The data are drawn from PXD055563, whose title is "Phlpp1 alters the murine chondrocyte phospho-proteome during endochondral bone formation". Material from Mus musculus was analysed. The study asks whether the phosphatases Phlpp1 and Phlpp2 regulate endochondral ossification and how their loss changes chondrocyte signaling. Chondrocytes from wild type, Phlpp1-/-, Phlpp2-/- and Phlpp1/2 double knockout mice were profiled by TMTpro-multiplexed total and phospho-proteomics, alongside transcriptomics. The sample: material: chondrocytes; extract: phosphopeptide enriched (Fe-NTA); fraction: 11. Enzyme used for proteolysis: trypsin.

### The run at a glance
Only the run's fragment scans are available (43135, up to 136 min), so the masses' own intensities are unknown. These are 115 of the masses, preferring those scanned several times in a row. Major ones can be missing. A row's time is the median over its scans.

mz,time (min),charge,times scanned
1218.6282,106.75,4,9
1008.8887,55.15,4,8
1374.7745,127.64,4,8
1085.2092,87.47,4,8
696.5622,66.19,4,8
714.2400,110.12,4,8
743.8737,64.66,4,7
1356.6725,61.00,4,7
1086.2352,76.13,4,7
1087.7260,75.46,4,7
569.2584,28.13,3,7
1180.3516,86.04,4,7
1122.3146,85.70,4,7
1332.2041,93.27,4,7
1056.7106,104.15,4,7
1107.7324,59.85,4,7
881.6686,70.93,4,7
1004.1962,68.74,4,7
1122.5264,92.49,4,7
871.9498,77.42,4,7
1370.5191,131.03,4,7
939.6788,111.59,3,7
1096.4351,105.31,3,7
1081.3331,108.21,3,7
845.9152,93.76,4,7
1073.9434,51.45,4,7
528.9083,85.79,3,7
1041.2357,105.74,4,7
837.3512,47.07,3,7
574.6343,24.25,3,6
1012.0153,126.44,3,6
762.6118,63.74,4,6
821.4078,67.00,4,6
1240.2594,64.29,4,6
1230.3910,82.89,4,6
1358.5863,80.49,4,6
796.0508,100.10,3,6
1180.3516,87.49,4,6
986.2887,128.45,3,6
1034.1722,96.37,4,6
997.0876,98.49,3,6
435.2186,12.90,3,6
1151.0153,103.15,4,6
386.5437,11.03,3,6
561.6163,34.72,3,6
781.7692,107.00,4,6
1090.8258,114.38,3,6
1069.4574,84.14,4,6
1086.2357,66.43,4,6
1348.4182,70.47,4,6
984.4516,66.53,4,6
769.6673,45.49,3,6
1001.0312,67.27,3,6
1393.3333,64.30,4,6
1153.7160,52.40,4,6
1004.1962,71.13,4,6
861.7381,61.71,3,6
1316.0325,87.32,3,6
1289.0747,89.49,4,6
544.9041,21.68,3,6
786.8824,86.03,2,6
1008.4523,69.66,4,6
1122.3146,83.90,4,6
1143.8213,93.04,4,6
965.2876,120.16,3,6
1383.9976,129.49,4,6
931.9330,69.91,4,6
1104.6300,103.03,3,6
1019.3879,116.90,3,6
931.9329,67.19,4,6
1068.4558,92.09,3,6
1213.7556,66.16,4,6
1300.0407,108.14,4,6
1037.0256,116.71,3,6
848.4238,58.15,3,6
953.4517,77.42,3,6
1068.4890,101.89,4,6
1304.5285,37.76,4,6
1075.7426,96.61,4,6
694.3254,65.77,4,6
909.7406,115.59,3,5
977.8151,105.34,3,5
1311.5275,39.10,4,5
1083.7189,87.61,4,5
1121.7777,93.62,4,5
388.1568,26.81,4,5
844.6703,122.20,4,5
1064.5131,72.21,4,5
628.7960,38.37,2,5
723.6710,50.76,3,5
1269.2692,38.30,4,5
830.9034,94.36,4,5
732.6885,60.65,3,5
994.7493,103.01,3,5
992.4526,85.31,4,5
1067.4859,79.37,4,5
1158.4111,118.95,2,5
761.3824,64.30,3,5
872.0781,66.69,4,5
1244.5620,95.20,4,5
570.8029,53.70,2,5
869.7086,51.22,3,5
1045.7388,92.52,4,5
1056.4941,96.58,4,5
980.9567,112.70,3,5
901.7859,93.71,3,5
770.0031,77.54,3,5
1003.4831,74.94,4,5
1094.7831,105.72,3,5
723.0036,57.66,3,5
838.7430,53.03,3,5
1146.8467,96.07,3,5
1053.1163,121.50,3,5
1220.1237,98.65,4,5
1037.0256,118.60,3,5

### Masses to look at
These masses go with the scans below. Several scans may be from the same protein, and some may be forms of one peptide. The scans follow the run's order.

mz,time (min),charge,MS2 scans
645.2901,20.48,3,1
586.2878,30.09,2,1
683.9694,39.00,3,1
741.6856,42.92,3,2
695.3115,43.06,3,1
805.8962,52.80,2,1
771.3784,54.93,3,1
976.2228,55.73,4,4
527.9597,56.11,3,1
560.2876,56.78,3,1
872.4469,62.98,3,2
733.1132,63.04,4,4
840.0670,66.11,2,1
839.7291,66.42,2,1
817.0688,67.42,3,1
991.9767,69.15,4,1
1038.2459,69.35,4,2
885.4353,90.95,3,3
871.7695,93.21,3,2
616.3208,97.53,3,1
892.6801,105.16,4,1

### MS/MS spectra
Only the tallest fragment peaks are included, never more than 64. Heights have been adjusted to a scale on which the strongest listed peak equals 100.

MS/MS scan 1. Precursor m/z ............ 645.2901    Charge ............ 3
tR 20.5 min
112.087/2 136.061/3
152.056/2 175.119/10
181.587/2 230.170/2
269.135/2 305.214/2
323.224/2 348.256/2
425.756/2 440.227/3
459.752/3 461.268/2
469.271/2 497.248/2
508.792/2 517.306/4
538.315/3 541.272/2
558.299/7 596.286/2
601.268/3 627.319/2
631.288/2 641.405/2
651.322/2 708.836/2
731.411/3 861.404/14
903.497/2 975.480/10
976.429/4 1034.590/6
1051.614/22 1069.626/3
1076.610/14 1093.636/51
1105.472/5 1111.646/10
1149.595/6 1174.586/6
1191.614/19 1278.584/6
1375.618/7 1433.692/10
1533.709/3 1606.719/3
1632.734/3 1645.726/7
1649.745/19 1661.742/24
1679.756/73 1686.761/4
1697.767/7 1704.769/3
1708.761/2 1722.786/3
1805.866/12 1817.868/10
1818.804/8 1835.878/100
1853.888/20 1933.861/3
Leading candidate: (tmtpro)-S(ph)SGGREDSESPGTQR
Reliability: 0.55
Other contenders: (tmtpro)-SS(ph)GGREDSESPGTQR, 0.45
Protein: Jupiter microtubule associated homolog 1 (Jpt1, P97825)
Peaks accounted for under the best match:
- 112.087: imm. R-NH3
- 175.119: y1
- 305.214: whole tag
- 461.268: b2-H3PO4
- 541.272: y5-NH3
- 558.299: y5
- 596.286: b9-H3PO4 2+
- 627.319: y6-H2O
- 631.288: y11 2+
- 731.411: b5-H3PO4
- 861.404: y8
- 975.480: b7-H3PO4
- 976.429: y9
- 1105.472: y10
- 1278.584: b10-H3PO4
- 1375.618: y13
- 1533.709: b13-H3PO4
- 1933.861: p

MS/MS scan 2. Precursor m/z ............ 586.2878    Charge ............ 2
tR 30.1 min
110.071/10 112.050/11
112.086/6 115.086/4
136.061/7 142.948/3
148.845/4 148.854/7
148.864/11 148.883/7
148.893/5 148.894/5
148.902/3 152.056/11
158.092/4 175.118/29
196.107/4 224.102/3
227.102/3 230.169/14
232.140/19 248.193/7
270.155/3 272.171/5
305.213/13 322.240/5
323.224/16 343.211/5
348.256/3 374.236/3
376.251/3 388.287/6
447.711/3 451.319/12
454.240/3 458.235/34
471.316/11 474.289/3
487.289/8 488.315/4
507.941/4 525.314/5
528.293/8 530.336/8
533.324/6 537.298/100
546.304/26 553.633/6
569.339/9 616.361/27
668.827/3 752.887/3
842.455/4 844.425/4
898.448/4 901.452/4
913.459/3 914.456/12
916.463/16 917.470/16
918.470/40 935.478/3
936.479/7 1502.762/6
Leading candidate: none found

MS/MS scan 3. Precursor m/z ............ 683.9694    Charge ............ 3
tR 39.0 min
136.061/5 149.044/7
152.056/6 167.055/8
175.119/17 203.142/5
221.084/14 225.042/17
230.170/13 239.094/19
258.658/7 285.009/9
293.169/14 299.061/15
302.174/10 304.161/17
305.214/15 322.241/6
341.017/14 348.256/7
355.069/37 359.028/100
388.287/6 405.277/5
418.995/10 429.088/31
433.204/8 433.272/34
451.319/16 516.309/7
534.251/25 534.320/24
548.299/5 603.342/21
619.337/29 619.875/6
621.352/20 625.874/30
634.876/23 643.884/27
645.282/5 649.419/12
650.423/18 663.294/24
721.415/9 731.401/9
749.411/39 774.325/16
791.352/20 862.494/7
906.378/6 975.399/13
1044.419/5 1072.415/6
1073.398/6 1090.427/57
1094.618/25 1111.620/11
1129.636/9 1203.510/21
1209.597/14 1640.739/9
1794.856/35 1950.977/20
Leading candidate: (tmtpro)-QTSQLDS(ph)DQETEER
Reliability: 0.99
Protein: 12S rRNA N(4)-cytidine methyltransferase METTL15 (Mettl15, Q9DCL4)
Peaks accounted for:
- 175.119: y1
- 304.161: y2
- 305.214: whole tag
- 405.277: a1
- 433.204: y3
- 433.272: b1
- 516.309: b2-H2O
- 534.251: y4
- 534.320: b2
- 603.342: b3-H2O
- 621.352: b3
- 645.282: y5-H2O
- 663.294: y5
- 721.415: a4
- 731.401: b4-H2O
- 749.411: b4
- 774.325: y6-NH3
- 791.352: y6
- 862.494: b5
- 906.378: y7
- 975.399: y8-H3PO4
- 1090.427: y9-H3PO4
- 1203.510: y10-H3PO4

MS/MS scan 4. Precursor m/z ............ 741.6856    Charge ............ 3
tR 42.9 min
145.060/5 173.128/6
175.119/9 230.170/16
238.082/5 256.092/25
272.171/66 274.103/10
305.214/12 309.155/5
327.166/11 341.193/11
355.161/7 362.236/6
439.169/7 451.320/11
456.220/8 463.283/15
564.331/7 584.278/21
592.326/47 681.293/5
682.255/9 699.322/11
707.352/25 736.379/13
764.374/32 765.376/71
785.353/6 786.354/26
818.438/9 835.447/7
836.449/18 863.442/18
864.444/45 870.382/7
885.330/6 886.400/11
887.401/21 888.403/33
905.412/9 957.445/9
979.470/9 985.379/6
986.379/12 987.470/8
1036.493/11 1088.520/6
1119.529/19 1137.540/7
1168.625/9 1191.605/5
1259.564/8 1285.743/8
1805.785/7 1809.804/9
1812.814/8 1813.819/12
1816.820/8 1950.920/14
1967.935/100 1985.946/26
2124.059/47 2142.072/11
Leading candidate: (tmtpro)-SK(tmtpro)S(ph)C(cam)DC(cam)C(cam)GEK(tmtpro)
Reliability: 0.30
Other contenders: (tmtpro)-S(ph)K(tmtpro)SC(cam)DC(cam)C(cam)GEK(tmtpro), 0.25
Protein: Telomere-associated protein RIF1 (Rif1, Q6PR54), if the peptide is right
Peaks accounted for under the best match:
- 305.214: whole tag
- 451.320: y1
- 957.445: y5
- 1168.625: b5-H3PO4
- 1813.819: y9-H2O

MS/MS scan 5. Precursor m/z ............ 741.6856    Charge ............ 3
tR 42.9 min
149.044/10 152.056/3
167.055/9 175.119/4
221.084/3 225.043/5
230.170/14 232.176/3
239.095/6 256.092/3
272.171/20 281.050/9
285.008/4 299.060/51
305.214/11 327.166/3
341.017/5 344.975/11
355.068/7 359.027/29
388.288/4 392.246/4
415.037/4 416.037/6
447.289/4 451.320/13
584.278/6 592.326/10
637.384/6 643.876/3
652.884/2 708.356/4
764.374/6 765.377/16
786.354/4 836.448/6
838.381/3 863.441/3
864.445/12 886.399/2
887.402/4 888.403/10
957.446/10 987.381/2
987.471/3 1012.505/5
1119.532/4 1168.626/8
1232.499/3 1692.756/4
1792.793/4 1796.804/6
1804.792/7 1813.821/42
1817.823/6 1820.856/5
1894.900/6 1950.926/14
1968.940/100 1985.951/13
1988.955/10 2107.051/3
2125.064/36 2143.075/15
Leading candidate: (tmtpro)-SK(tmtpro)S(ph)C(cam)DC(cam)C(cam)GEK(tmtpro)
Reliability: 0.85
Protein: Telomere-associated protein RIF1 (Rif1, Q6PR54)
Peaks accounted for:
- 305.214: whole tag
- 392.246: b1
- 447.289: b3-H3PO4 2+
- 451.320: y1
- 637.384: y3
- 957.446: y5
- 1168.626: b5-H3PO4
- 1232.499: y7

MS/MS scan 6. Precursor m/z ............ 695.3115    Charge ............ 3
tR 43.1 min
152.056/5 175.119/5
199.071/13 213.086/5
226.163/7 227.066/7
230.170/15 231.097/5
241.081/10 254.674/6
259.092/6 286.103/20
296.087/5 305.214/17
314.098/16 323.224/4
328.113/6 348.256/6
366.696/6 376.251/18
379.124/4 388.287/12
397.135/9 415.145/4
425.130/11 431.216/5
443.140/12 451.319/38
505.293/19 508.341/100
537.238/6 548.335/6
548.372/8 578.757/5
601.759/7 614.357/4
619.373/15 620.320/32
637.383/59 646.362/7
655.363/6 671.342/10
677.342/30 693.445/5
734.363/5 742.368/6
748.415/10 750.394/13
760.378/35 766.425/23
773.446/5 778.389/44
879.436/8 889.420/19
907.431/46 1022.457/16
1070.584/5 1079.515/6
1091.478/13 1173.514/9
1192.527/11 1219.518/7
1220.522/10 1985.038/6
Leading candidate: (tmtpro)-AEDGTEDS(ph)EEEGK(tmtpro)
Reliability: 0.99
Protein: Inactive tyrosine-protein kinase PEAK1 (Peak1, Q69Z38)
Peaks accounted for:
- 213.086: internal TE-H2O
- 226.163: y1 2+
- 231.097: internal TE
- 241.081: internal EE-H2O
- 254.674: y2 2+
- 259.092: internal EE
- 305.214: whole tag
- 348.256: a1
- 376.251: b1
- 451.319: y1
- 505.293: b2
- 508.341: y2
- 619.373: y3-H2O
- 620.320: b3
- 637.383: y3
- 677.342: b4
- 748.415: y4-H2O
- 750.394: a5
- 760.378: b5-H2O
- 766.425: y4
- 778.389: b5
- 879.436: a6
- 889.420: b6-H2O
- 907.431: b6
- 1022.457: b7
- 1079.515: y7-H3PO4
- 1091.478: b8-H3PO4
- 1220.522: b9-H3PO4

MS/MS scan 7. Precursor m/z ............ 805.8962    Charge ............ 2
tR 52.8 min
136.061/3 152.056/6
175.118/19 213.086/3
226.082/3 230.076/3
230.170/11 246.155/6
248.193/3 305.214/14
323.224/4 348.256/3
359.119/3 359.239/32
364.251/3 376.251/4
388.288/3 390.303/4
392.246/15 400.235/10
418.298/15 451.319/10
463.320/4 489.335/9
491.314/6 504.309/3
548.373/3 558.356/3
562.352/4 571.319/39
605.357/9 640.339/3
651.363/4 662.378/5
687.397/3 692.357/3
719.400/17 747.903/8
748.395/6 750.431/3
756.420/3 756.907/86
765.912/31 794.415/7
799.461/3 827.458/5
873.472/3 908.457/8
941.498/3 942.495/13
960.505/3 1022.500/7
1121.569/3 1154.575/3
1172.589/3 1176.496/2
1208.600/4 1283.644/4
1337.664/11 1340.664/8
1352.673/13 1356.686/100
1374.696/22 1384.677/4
Leading candidate: (tmtpro)-SVNGGPGS(ph)PDLAR
Reliability: 0.99
Protein: Protocadherin 7 (Pcdh7, A0A0A6YY83)
Peaks accounted for:
- 175.118: y1
- 213.086: internal PD
- 246.155: y2
- 305.214: whole tag
- 359.239: y3
- 364.251: a1
- 392.246: b1
- 463.320: a2
- 491.314: b2
- 571.319: y5
- 605.357: b3
- 640.339: y6-H3PO4
- 662.378: b4
- 719.400: b5
- 756.907: p-H3PO4 2+
- 794.415: y8-H3PO4
- 873.472: b7
- 908.457: y10-H3PO4
- 942.495: b8-H3PO4
- 1022.500: y11-H3PO4
- 1121.569: y12-H3PO4
- 1154.575: b10-H3PO4

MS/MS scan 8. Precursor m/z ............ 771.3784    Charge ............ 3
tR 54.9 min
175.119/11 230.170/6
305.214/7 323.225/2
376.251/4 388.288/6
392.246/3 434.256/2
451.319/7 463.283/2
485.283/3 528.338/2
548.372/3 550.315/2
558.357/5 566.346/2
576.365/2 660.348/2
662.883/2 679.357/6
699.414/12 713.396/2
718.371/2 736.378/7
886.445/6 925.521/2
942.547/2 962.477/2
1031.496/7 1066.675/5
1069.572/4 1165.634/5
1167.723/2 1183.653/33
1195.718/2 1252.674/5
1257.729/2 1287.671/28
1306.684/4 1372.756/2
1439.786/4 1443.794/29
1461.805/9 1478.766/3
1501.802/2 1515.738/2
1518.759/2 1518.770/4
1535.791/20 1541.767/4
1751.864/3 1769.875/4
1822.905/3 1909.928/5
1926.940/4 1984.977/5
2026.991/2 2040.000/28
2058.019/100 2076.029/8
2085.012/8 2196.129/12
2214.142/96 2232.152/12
Leading candidate: (tmtpro)-SASEGPES(ph)PGSSRPSVAGLR
Reliability: 0.98
Protein: PDZ and LIM domain protein 5 (Pdlim5, Q8CI51)
Peaks accounted for:
- 175.119: y1
- 305.214: whole tag
- 392.246: b1
- 463.283: b2
- 550.315: b3
- 679.357: b4
- 699.414: y7
- 718.371: b5-H2O
- 736.378: b5
- 925.521: y9-NH3
- 942.547: y9
- 962.477: b7
- 1031.496: b8-H3PO4
- 1069.572: y11-NH3
- 1165.634: y12-H2O
- 1183.653: y12
- 1252.674: y13-H3PO4
- 1478.766: y15-H3PO4
- 1515.738: b13-H3PO4
- 1535.791: y16-H3PO4
- 1751.864: y18-H3PO4
- 1822.905: y19-H3PO4
- 1926.940: b18-H3PO4

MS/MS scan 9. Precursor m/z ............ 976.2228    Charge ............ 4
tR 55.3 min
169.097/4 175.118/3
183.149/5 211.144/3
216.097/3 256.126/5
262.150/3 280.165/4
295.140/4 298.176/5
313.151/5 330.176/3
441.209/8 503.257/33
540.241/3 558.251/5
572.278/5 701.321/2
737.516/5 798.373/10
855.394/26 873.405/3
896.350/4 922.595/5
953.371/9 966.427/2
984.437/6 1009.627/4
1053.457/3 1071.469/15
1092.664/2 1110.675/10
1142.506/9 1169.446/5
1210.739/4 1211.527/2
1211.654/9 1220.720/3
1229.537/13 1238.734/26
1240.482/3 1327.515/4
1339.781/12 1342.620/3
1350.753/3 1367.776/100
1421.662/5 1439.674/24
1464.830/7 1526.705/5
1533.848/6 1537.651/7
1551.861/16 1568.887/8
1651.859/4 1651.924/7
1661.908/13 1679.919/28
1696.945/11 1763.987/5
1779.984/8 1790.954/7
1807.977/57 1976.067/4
Leading candidate: (tmtpro)-K(tmtpro)ANSTQEPSQQPASSGASPLSASEGPES(ph)PGSSR
Reliability: 0.99
Protein: PDZ and LIM domain protein 5 (Pdlim5, Q8CI51)
Peaks accounted for:
- 169.097: internal PA
- 175.118: y1
- 183.149: internal PL-CO
- 211.144: internal PL
- 216.097: internal SQ
- 262.150: y2
- 280.165: internal SPL-H2O
- 295.140: internal PSQ-H2O
- 298.176: internal SPL
- 313.151: internal PSQ
- 441.209: internal PSQQ
- 503.257: y5
- 572.278: y6-H3PO4
- 701.321: y7-H3PO4
- 737.516: b1
- 798.373: y8-H3PO4
- 855.394: y9-H3PO4
- 896.350: y8
- 922.595: b3
- 953.371: y9
- 984.437: y10-H3PO4
- 1009.627: b4
- 1071.469: y11-H3PO4
- 1092.664: b5-H2O
- 1110.675: b5
- 1142.506: y12-H3PO4
- 1169.446: y11
- 1210.739: a6
- 1220.720: b6-H2O
- 1229.537: y13-H3PO4
- 1238.734: b6
- 1240.482: y12
- 1327.515: y13
- 1339.781: a7
- 1342.620: y14-H3PO4
- 1350.753: b7-NH3
- 1367.776: b7
- 1439.674: y15-H3PO4
- 1464.830: b8
- 1526.705: y16-H3PO4
- 1533.848: b9-H2O
- 1537.651: y15
- 1551.861: b9
- 1651.924: a10
- 1661.908: b10-H2O
- 1679.919: b10
- 1779.984: a11
- 1790.954: b11-NH3
- 1807.977: b11
- 1976.067: b13

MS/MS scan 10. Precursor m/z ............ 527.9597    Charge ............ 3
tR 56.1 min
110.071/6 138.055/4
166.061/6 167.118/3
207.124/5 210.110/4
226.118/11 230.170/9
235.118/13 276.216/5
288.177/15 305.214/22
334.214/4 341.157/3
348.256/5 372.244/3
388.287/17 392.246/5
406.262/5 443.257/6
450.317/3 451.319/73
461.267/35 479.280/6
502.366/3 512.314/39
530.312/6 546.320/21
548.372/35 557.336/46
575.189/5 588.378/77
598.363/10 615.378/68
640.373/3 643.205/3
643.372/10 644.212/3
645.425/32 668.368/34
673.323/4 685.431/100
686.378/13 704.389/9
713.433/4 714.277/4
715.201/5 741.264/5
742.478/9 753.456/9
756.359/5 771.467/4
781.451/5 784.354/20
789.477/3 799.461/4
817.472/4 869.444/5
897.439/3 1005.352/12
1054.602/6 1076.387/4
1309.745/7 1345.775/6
Leading candidate: (tmtpro)-SS(ph)PQIPHK(tmtpro)
Reliability: 0.99
Protein: Mitogen-activated protein kinase 6 (Mapk6, Q61532)
Peaks accounted for:
- 110.071: imm. H
- 207.124: internal PH-CO
- 226.118: internal PQ
- 235.118: internal PH
- 305.214: whole tag
- 392.246: b1
- 451.319: y1
- 461.267: b2-H3PO4
- 512.314: y6 2+
- 588.378: y2
- 685.431: y3
- 686.378: b4-H3PO4
- 756.359: a4
- 784.354: b4
- 799.461: b5-H3PO4
- 869.444: a5
- 897.439: b5

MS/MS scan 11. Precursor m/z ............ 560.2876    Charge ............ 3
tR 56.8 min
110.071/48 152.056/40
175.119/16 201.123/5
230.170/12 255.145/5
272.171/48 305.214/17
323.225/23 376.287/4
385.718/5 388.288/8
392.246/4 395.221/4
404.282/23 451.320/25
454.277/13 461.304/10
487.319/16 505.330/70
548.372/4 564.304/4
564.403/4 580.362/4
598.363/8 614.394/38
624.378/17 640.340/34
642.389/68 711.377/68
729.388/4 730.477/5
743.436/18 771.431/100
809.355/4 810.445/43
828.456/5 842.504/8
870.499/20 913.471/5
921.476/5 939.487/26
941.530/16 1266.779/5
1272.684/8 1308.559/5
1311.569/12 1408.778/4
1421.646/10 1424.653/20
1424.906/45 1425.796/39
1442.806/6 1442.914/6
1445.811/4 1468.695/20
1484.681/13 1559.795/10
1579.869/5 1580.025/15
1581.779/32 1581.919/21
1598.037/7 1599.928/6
Leading candidate: (tmtpro)-VTHEVAGELS(ph)PR
Reliability: 0.99
Protein: Inactive tyrosine-protein kinase PEAK1 (Peak1, Q69Z38)
Peaks accounted for:
- 110.071: imm. H
- 175.119: y1
- 255.145: y2-NH3
- 272.171: y2
- 305.214: whole tag
- 376.287: a1
- 404.282: b1
- 454.277: y4-H3PO4
- 487.319: b2-H2O
- 505.330: b2
- 564.304: b8 2+
- 614.394: a3
- 624.378: b3-H2O
- 640.340: y6-H3PO4
- 642.389: b3
- 711.377: y7-H3PO4
- 743.436: a4
- 771.431: b4
- 809.355: y7
- 810.445: y8-H3PO4
- 842.504: a5
- 870.499: b5
- 939.487: y9-H3PO4
- 941.530: b6

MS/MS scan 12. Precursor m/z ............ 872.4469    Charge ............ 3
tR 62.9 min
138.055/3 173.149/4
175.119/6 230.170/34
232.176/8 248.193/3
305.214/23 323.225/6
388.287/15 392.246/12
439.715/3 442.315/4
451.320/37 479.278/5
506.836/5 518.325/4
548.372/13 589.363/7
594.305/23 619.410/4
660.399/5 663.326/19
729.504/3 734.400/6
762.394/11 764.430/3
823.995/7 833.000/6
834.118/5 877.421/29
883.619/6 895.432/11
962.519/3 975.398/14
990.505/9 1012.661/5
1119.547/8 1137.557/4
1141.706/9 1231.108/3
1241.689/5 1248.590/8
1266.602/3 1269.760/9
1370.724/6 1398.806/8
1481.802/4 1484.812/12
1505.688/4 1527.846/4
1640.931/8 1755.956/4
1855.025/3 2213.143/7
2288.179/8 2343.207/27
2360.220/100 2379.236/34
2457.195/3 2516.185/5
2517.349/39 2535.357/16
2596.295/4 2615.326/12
Leading candidate: (tmtpro)-SSDS(ph)VDIEEQEEK(tmtpro)K(tmtpro)
Reliability: 0.99
Protein: Telomere-associated protein RIF1 (Rif1, Q6PR54)
Peaks accounted for:
- 305.214: whole tag
- 392.246: b1
- 442.315: y2 2+
- 451.320: y1
- 479.278: b2
- 506.836: y3 2+
- 594.305: b3
- 663.326: b4-H3PO4
- 762.394: b5-H3PO4
- 764.430: y7 2+
- 877.421: b6-H3PO4
- 883.619: y2
- 975.398: b6
- 990.505: b7-H3PO4
- 1012.661: y3
- 1119.547: b8-H3PO4
- 1141.706: y4
- 1248.590: b9-H3PO4
- 1269.760: y5
- 1398.806: y6
- 1505.688: b11-H3PO4
- 1527.846: y7
- 1640.931: y8
- 1755.956: y9
- 1855.025: y10
- 2615.326: p

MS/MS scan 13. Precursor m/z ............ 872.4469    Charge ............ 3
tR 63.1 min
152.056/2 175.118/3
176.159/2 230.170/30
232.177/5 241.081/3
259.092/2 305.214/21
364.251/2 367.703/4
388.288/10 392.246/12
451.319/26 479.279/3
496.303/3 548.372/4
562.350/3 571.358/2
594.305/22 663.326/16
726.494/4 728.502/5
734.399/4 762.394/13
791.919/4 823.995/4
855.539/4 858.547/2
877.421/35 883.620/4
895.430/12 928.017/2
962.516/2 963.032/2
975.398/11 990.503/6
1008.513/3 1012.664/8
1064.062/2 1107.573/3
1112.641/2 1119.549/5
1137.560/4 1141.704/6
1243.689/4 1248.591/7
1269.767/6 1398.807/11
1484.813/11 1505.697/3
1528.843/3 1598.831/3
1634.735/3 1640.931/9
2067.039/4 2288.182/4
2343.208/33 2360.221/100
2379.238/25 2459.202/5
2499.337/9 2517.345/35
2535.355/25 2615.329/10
Same precursor as scan 12 and at about the same time. The peaks in common include that scan's b6, y1, y2, y3, y4, y5, y6 and y8.
Leading candidate: (tmtpro)-SSDS(ph)VDIEEQEEK(tmtpro)K(tmtpro)
Reliability: 0.99
Protein: Telomere-associated protein RIF1 (Rif1, Q6PR54)
Peaks accounted for:
- 305.214: whole tag
- 364.251: a1
- 392.246: b1
- 451.319: y1
- 479.279: b2
- 562.350: y4-H2O 2+
- 571.358: y4 2+
- 594.305: b3
- 663.326: b4-H3PO4
- 762.394: b5-H3PO4
- 877.421: b6-H3PO4
- 883.620: y2
- 928.017: y10 2+
- 975.398: b6
- 990.503: b7-H3PO4
- 1012.664: y3
- 1119.549: b8-H3PO4
- 1141.704: y4
- 1248.591: b9-H3PO4
- 1269.767: y5
- 1398.807: y6
- 1505.697: b11-H3PO4
- 1634.735: b12-H3PO4
- 1640.931: y8
- 2067.039: b13-H3PO4
- 2615.329: p

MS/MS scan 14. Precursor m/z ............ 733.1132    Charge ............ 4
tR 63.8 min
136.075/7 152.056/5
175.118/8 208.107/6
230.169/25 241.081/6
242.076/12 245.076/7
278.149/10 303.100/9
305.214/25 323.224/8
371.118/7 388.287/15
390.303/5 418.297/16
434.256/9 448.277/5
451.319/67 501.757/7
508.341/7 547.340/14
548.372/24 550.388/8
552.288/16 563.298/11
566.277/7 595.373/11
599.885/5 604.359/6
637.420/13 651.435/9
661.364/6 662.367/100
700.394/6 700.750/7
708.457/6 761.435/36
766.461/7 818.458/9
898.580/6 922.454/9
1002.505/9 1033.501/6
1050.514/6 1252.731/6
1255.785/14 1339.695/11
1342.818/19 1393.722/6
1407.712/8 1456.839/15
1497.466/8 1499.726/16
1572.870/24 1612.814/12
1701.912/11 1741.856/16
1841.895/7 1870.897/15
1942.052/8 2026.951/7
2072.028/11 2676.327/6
Leading candidate: (tmtpro)-ENEK(tmtpro)DDC(cam)LEESS(ph)PASVK(tmtpro)
Reliability: 0.80
Other contenders: (tmtpro)-ENEK(tmtpro)DDC(cam)LEES(ph)SPASVK(tmtpro), 0.15
Protein: Ligand dependent nuclear receptor corepressor (Lcor, A0A571BF12)
Peaks accounted for under the best match:
- 305.214: whole tag
- 434.256: b1
- 451.319: y1
- 550.388: y2
- 637.420: y3
- 708.457: y4
- 1339.695: b6
- 1499.726: b7
- 1612.814: b8
- 1741.856: b9
- 1870.897: b10
- 2026.951: b12-H3PO4

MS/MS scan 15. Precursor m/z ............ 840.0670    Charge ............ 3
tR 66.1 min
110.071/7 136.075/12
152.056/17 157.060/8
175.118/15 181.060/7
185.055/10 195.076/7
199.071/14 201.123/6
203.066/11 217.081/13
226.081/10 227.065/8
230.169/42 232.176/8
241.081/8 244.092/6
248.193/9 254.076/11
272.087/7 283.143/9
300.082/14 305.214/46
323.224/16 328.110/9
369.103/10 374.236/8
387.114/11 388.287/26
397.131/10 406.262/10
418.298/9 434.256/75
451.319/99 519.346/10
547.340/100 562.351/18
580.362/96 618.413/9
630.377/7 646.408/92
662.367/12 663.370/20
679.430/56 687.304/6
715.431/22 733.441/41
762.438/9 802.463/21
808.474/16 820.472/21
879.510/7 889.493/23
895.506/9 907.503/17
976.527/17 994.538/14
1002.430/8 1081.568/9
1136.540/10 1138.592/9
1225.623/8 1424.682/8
Leading candidate: (tmtpro)-ELVSSSSSGSDS(ph)DSEVEK(tmtpro) with an M+1 precursor
Reliability: 0.85
Other contenders: (tmtpro)-ELVSSSSSGS(ph)DSDSEVEK(tmtpro) with an M+1 precursor, 0.10
Protein: Activated RNA polymerase II transcriptional coactivator p15 (Sub1, P11031)
Peaks accounted for under the best match:
- 185.055: internal SD-H2O
- 199.071: internal SE-H2O
- 203.066: internal SD
- 217.081: internal SE
- 305.214: whole tag
- 406.262: a1
- 434.256: b1
- 451.319: y1
- 519.346: a2
- 547.340: b2
- 562.351: y2-H2O
- 580.362: y2
- 618.413: a3
- 646.408: b3
- 679.430: y3
- 715.431: b4-H2O
- 733.441: b4
- 802.463: b5-H2O
- 808.474: y4
- 820.472: b5
- 879.510: a6
- 889.493: b6-H2O
- 895.506: y5
- 907.503: b6
- 976.527: b7-H2O
- 994.538: b7
- 1081.568: b8
- 1138.592: b9
- 1225.623: b10

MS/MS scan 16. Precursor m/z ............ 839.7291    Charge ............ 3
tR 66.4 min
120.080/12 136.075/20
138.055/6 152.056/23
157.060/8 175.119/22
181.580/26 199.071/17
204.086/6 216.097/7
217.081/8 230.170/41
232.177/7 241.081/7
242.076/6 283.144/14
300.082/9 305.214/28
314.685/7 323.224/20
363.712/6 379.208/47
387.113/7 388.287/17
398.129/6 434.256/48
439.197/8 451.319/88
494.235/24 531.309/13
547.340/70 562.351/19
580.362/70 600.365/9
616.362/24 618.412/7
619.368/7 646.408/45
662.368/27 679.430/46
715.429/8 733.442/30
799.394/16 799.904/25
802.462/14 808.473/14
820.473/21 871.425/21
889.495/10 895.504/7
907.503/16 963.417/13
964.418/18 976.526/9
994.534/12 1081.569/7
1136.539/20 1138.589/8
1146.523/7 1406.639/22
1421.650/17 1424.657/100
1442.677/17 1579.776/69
Leading candidate: (tmtpro)-ELVSSSSSGSDS(ph)DSEVEK(tmtpro)
Reliability: 0.55
Other contenders: (tmtpro)-ELVSSSSSGS(ph)DSDSEVEK(tmtpro), 0.40
Protein: Activated RNA polymerase II transcriptional coactivator p15 (Sub1, P11031)
Peaks accounted for under the best match:
- 305.214: whole tag
- 434.256: b1
- 451.319: y1
- 547.340: b2
- 562.351: y2-H2O
- 580.362: y2
- 618.412: a3
- 646.408: b3
- 679.430: y3
- 715.429: b4-H2O
- 733.442: b4
- 802.462: b5-H2O
- 808.473: y4
- 820.473: b5
- 889.495: b6-H2O
- 895.504: y5
- 907.503: b6
- 976.526: b7-H2O
- 994.534: b7
- 1081.569: b8
- 1138.589: b9

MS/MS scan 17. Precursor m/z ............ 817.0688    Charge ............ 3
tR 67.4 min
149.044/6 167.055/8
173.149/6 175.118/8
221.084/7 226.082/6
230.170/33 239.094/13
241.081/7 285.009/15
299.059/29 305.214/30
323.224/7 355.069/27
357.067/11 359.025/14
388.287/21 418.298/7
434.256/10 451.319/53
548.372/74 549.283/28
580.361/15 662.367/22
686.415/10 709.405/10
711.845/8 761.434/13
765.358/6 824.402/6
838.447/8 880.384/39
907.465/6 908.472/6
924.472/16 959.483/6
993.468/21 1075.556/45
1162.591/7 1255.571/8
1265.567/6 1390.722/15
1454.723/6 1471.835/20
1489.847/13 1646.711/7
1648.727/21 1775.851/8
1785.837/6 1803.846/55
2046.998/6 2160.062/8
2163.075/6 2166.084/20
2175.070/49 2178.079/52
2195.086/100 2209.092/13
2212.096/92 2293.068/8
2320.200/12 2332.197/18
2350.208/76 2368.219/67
Leading candidate: (tmtpro)-EDSEDLLC(cam)RPQSS(ph)PK(tmtpro)
Reliability: 0.90
Other contenders: (tmtpro)-EDSEDLLC(cam)RPQS(ph)SPK(tmtpro), 0.10
Protein: Ligand dependent nuclear receptor corepressor (Lcor, A0A571BF12)
Peaks accounted for under the best match:
- 305.214: whole tag
- 434.256: b1
- 451.319: y1
- 548.372: y2
- 549.283: b2
- 711.845: b9 2+
- 765.358: b4
- 824.402: b11 2+
- 880.384: b5
- 959.483: y14-H3PO4 2+
- 993.468: b6
- 1471.835: y10-H3PO4
- 1803.846: b13-H3PO4

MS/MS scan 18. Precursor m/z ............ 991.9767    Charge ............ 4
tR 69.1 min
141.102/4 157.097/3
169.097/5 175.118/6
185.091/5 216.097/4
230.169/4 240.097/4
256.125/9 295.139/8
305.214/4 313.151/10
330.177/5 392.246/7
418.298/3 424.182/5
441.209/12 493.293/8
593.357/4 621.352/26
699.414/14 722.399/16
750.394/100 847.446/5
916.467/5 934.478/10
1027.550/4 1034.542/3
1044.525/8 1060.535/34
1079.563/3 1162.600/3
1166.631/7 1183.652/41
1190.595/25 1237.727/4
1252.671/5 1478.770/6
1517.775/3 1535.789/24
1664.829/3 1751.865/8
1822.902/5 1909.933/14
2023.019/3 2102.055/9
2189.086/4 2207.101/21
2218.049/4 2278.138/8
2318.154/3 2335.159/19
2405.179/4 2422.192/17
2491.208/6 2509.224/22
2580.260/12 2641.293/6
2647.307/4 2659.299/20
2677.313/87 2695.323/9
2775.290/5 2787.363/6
Compared with scan 8, the neutral mass is about 1652.76 Da heavier. Recurring here: that scan's b1, y1, y7 and y12.
Leading candidate: (tmtpro)-STQEPSQQPASSGASPLSASEGPES(ph)PGSSRPSVAGLR
Reliability: 0.99
Protein: PDZ and LIM domain protein 5 (Pdlim5, Q8CI51)
Peaks accounted for:
- 141.102: internal PA-CO
- 157.097: internal PS-CO
- 169.097: internal PA
- 175.118: y1
- 185.091: internal PS
- 216.097: internal SQ
- 295.139: internal PSQ-H2O
- 305.214: whole tag
- 313.151: internal PSQ
- 392.246: b1
- 441.209: internal PSQQ
- 493.293: b2
- 593.357: a3
- 621.352: b3
- 699.414: y7
- 722.399: a4
- 750.394: b4
- 847.446: b5
- 916.467: b6-H2O
- 934.478: b6
- 1044.525: b7-H2O
- 1060.535: y22-H3PO4 2+
- 1162.600: a8
- 1166.631: y12-NH3
- 1183.652: y12
- 1190.595: b8
- 1252.671: y13-H3PO4
- 1478.770: y15-H3PO4
- 1535.789: y16-H3PO4
- 1664.829: y17-H3PO4
- 1751.865: y18-H3PO4
- 1822.902: y19-H3PO4
- 1909.933: y20-H3PO4
- 2023.019: y21-H3PO4
- 2207.101: y23-H3PO4
- 2218.049: y22
- 2278.138: y24-H3PO4
- 2335.159: y25-H3PO4
- 2422.192: y26-H3PO4
- 2509.224: y27-H3PO4
- 2580.260: y28-H3PO4
- 2677.313: y29-H3PO4
- 2775.290: y29

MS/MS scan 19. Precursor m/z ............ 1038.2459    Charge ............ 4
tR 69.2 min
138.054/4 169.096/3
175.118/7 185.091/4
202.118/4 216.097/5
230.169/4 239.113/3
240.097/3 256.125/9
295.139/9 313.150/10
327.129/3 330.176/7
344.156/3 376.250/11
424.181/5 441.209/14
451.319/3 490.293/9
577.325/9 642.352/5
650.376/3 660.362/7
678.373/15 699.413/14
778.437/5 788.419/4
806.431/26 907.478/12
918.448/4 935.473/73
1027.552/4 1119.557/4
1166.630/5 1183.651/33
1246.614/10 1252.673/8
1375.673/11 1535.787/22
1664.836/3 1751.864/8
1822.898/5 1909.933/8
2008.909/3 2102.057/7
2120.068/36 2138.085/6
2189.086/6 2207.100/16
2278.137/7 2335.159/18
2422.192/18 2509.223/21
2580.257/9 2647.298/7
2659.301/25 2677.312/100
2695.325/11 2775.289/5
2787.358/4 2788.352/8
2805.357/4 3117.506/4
Against scan 18, this peptide measures about 185.08 Da heavier. Shared peaks include that scan's y1, y7, y12 and y29. Shifted by that mass: scan 18's b1 to 577.325 (b3 here), b2 to 678.373 (b4 here), b3 to 806.431 (b5 here), b4 to 935.473 (b6 here), b6 to 1119.557 (b8 here).
Leading candidate: (tmtpro)-ANSTQEPSQQPASSGASPLSASEGPES(ph)PGSSRPSVAGLR
Reliability: 0.99
Protein: PDZ and LIM domain protein 5 (Pdlim5, Q8CI51)
Peaks accounted for:
- 169.096: internal PA
- 175.118: y1
- 185.091: internal PS
- 216.097: internal SQ
- 295.139: internal PSQ-H2O
- 313.150: internal PSQ
- 344.156: internal SQQ
- 376.250: b1
- 441.209: internal PSQQ
- 490.293: b2
- 577.325: b3
- 650.376: a4
- 660.362: b4-H2O
- 678.373: b4
- 699.413: y7
- 778.437: a5
- 788.419: b5-H2O
- 806.431: b5
- 907.478: a6
- 918.448: b6-NH3
- 935.473: b6
- 1119.557: b8
- 1166.630: y12-NH3
- 1183.651: y12
- 1252.673: y13-H3PO4
- 1375.673: b10
- 1535.787: y16-H3PO4
- 1664.836: y17-H3PO4
- 1751.864: y18-H3PO4
- 1822.898: y19-H3PO4
- 1909.933: y20-H3PO4
- 2120.068: y22-H3PO4
- 2207.100: y23-H3PO4
- 2278.137: y24-H3PO4
- 2335.159: y25-H3PO4
- 2422.192: y26-H3PO4
- 2509.223: y27-H3PO4
- 2580.257: y28-H3PO4
- 2677.312: y29-H3PO4
- 2775.289: y29
- 2805.357: y30-H3PO4
- 3117.506: y33-H3PO4

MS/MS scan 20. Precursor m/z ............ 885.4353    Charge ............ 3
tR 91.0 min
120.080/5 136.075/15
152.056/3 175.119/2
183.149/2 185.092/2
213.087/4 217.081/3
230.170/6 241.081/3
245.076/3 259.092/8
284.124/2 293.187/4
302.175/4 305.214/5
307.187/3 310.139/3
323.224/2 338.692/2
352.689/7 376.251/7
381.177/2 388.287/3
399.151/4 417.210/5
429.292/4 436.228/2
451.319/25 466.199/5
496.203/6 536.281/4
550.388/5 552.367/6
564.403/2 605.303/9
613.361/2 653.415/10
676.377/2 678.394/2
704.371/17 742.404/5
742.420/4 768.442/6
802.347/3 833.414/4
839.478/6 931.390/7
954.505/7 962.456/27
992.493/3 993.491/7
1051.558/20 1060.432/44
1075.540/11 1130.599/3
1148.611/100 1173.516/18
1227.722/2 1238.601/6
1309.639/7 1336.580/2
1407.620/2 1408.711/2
Leading candidate: (tmtpro)-AC(cam)S(ph)VEELYAVPPDADTTK(tmtpro)
Reliability: 0.99
Protein: Inactive tyrosine-protein kinase PEAK1 (Peak1, Q69Z38)
Peaks accounted for:
- 136.075: imm. Y
- 185.092: internal PD-CO
- 213.087: internal PD
- 217.081: internal DT
- 241.081: internal EE-H2O
- 259.092: internal EE
- 284.124: internal PDA
- 305.214: whole tag
- 310.139: internal PPD
- 376.251: b1
- 381.177: internal PPDA
- 399.151: internal PDAD
- 451.319: y1
- 496.203: internal PPDAD
- 536.281: b2
- 552.367: y2
- 605.303: b3-H3PO4
- 653.415: y3
- 704.371: b4-H3PO4
- 768.442: y4
- 802.347: b4
- 833.414: b5-H3PO4
- 839.478: y5
- 931.390: b5
- 954.505: y6
- 962.456: b6-H3PO4
- 1051.558: y7
- 1060.432: b6
- 1075.540: b7-H3PO4
- 1130.599: y8-H2O
- 1148.611: y8
- 1173.516: b7
- 1238.601: b8-H3PO4
- 1309.639: b9-H3PO4
- 1336.580: b8
- 1407.620: b9
- 1408.711: b10-H3PO4

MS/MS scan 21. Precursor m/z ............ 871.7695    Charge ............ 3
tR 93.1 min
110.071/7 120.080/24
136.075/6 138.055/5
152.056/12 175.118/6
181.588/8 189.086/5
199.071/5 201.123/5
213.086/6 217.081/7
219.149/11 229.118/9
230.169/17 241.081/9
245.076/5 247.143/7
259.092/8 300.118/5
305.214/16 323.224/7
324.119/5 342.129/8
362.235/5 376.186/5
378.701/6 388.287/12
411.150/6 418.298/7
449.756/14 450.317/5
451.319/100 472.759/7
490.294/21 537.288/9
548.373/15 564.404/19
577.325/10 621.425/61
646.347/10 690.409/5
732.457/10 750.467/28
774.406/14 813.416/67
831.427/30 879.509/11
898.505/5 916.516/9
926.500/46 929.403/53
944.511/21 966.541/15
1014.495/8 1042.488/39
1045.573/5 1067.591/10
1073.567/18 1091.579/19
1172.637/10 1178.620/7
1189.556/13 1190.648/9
Leading candidate: (tmtpro)-GQSS(ph)QGLFVEETSEEGLK(tmtpro)
Reliability: 0.95
Protein: BRCA1-A complex subunit RAP80 (Uimc1, Q5U5Q9)
Peaks accounted for:
- 120.080: imm. F
- 189.086: internal TS
- 199.071: internal SE-H2O
- 201.123: internal VE-CO
- 217.081: internal SE
- 219.149: internal FV-CO
- 229.118: internal VE
- 241.081: internal EE-H2O
- 247.143: internal FV
- 259.092: internal EE
- 305.214: whole tag
- 362.235: b1
- 376.186: internal FVE
- 451.319: y1
- 490.294: b2
- 564.404: y2
- 577.325: b3
- 621.425: y3
- 646.347: b4-H3PO4
- 732.457: y4-H2O
- 750.467: y4
- 774.406: b5-H3PO4
- 831.427: b6-H3PO4
- 879.509: y5
- 929.403: b6
- 944.511: b7-H3PO4
- 966.541: y6
- 1014.495: a7
- 1042.488: b7
- 1067.591: y7
- 1091.579: b8-H3PO4
- 1178.620: y8-H2O
- 1189.556: b8
- 1190.648: b9-H3PO4

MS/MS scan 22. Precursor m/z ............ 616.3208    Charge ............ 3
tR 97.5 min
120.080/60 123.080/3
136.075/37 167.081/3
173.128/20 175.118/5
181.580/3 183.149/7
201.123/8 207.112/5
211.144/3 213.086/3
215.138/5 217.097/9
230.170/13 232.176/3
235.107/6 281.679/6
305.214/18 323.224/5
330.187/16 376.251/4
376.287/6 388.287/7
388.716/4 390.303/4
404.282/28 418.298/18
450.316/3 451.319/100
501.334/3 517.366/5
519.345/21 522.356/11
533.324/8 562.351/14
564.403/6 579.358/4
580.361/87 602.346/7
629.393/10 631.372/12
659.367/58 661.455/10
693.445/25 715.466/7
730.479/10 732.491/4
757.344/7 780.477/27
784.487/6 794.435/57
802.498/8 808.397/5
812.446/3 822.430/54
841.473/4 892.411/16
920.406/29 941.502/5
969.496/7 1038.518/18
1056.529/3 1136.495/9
Leading candidate: (tmtpro)-VES(ph)GYFSLEK(tmtpro)
Reliability: 0.99
Protein: Myosin phosphatase Rho-interacting protein (Mprip, P97434)
Peaks accounted for:
- 120.080: imm. F
- 136.075: imm. Y
- 173.128: internal SL-CO
- 201.123: internal SL
- 207.112: internal FS-CO
- 217.097: internal FS-H2O
- 235.107: internal FS
- 281.679: y2-H2O 2+
- 305.214: whole tag
- 376.287: a1
- 404.282: b1
- 451.319: y1
- 533.324: b2
- 562.351: y2-H2O
- 580.361: y2
- 602.346: b3-H3PO4
- 659.367: b4-H3PO4
- 693.445: y3
- 757.344: b4
- 780.477: y4
- 822.430: b5-H3PO4
- 892.411: a5
- 920.406: b5
- 969.496: b6-H3PO4
- 1056.529: b7-H3PO4
- 1136.495: b7-H2O

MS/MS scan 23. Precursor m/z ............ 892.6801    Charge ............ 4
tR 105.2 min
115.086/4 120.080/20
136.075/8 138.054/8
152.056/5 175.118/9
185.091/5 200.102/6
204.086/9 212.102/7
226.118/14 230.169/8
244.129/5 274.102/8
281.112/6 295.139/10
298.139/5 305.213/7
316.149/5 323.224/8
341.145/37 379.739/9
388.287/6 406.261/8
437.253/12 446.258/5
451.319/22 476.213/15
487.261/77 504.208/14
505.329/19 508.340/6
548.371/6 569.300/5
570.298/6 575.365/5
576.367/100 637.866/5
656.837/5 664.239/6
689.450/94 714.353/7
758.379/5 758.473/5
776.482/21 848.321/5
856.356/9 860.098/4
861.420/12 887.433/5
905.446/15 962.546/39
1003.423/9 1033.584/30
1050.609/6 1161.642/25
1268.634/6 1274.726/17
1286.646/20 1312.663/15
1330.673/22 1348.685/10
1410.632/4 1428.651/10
Leading candidate: (tmtpro)-TVAISDAAQLPQDYC(cam)TTPGGTLFSTT(ph)PGGTR
Reliability: 0.95
Protein: Eukaryotic translation initiation factor 4E-binding protein 2 (Eif4ebp2, P70445)
Peaks accounted for:
- 120.080: imm. F
- 136.075: imm. Y
- 175.118: y1
- 200.102: internal AQ
- 212.102: internal PGG
- 226.118: internal PQ
- 274.102: internal SDA
- 298.139: internal ISD-H2O
- 305.213: whole tag
- 316.149: internal ISD
- 341.145: internal PQD
- 406.261: b1
- 487.261: y5
- 504.208: internal PQDY
- 505.329: b2
- 548.371: a3
- 570.298: y6-H3PO4
- 576.367: b3
- 664.239: internal PQDYC(cam)
- 689.450: b4
- 758.379: y8-H3PO4
- 758.473: b5-H2O
- 776.482: b5
- 856.356: y8
- 905.446: y9-H3PO4
- 962.546: b7
- 1003.423: y9
- 1033.584: b8
- 1161.642: b9
- 1274.726: b10
- 1330.673: y14-H3PO4
- 1410.632: y14-H2O
- 1428.651: y14

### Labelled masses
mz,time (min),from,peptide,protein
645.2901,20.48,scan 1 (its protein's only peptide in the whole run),(tmtpro)-S(ph)SGGREDSESPGTQR (site uncertain),Jpt1 (rests on one peptide)
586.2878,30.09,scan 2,not assigned,-
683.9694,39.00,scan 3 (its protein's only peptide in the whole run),(tmtpro)-QTSQLDS(ph)DQETEER,Mettl15 (rests on one peptide)
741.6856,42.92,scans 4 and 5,(tmtpro)-SK(tmtpro)S(ph)C(cam)DC(cam)C(cam)GEK(tmtpro),Rif1
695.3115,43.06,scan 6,(tmtpro)-AEDGTEDS(ph)EEEGK(tmtpro),Peak1
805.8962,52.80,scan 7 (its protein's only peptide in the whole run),(tmtpro)-SVNGGPGS(ph)PDLAR,Pcdh7 (rests on one peptide)
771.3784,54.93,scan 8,(tmtpro)-SASEGPES(ph)PGSSRPSVAGLR,Pdlim5
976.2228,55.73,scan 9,(tmtpro)-K(tmtpro)ANSTQEPSQQPASSGASPLSASEGPES(ph)PGSSR,Pdlim5
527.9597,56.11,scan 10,(tmtpro)-SS(ph)PQIPHK(tmtpro),Mapk6
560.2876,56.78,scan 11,(tmtpro)-VTHEVAGELS(ph)PR,Peak1
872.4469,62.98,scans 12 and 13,(tmtpro)-SSDS(ph)VDIEEQEEK(tmtpro)K(tmtpro),Rif1
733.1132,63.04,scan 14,(tmtpro)-ENEK(tmtpro)DDC(cam)LEESS(ph)PASVK(tmtpro) (site uncertain),Lcor
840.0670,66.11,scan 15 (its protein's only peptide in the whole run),(tmtpro)-ELVSSSSSGSDS(ph)DSEVEK(tmtpro) with an M+1 precursor (site uncertain),Sub1 (rests on one peptide)
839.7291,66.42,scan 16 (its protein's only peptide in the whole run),(tmtpro)-ELVSSSSSGSDS(ph)DSEVEK(tmtpro) (site uncertain),Sub1 (rests on one peptide)
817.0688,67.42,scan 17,(tmtpro)-EDSEDLLC(cam)RPQSS(ph)PK(tmtpro) (site uncertain),Lcor
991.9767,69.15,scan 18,(tmtpro)-STQEPSQQPASSGASPLSASEGPES(ph)PGSSRPSVAGLR,Pdlim5
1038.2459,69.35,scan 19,(tmtpro)-ANSTQEPSQQPASSGASPLSASEGPES(ph)PGSSRPSVAGLR,Pdlim5
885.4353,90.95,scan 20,(tmtpro)-AC(cam)S(ph)VEELYAVPPDADTTK(tmtpro),Peak1
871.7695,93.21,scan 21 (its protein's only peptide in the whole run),(tmtpro)-GQSS(ph)QGLFVEETSEEGLK(tmtpro),Uimc1 (rests on one peptide)
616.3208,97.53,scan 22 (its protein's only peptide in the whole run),(tmtpro)-VES(ph)GYFSLEK(tmtpro),Mprip (rests on one peptide)
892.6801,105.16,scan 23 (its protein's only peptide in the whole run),(tmtpro)-TVAISDAAQLPQDYC(cam)TTPGGTLFSTT(ph)PGGTR,Eif4ebp2 (rests on one peptide)

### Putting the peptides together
- Scans 5, 12 and 13: 2 peptides of Telomere-associated protein RIF1 (Rif1, Q6PR54). These scans cover residues 1562-1575 and 1703-1712 of its 2419 residues. Scan 4 may belong here too.
- Scans 6, 11 and 20: 3 peptides of Inactive tyrosine-protein kinase PEAK1 (Peak1, Q69Z38). These scans cover residues 789-806, 1041-1052 and 1403-1415 of its 1735 residues.
- Scans 8, 9, 18 and 19: 4 peptides of PDZ and LIM domain protein 5 (Pdlim5, Q8CI51). These scans cover residues 305-344 of its 591 residues.
- Scans 14 and 17: 2 peptides of Ligand dependent nuclear receptor corepressor (Lcor, A0A571BF12). These scans cover residues 187-203 and 829-843 of its 1696 residues.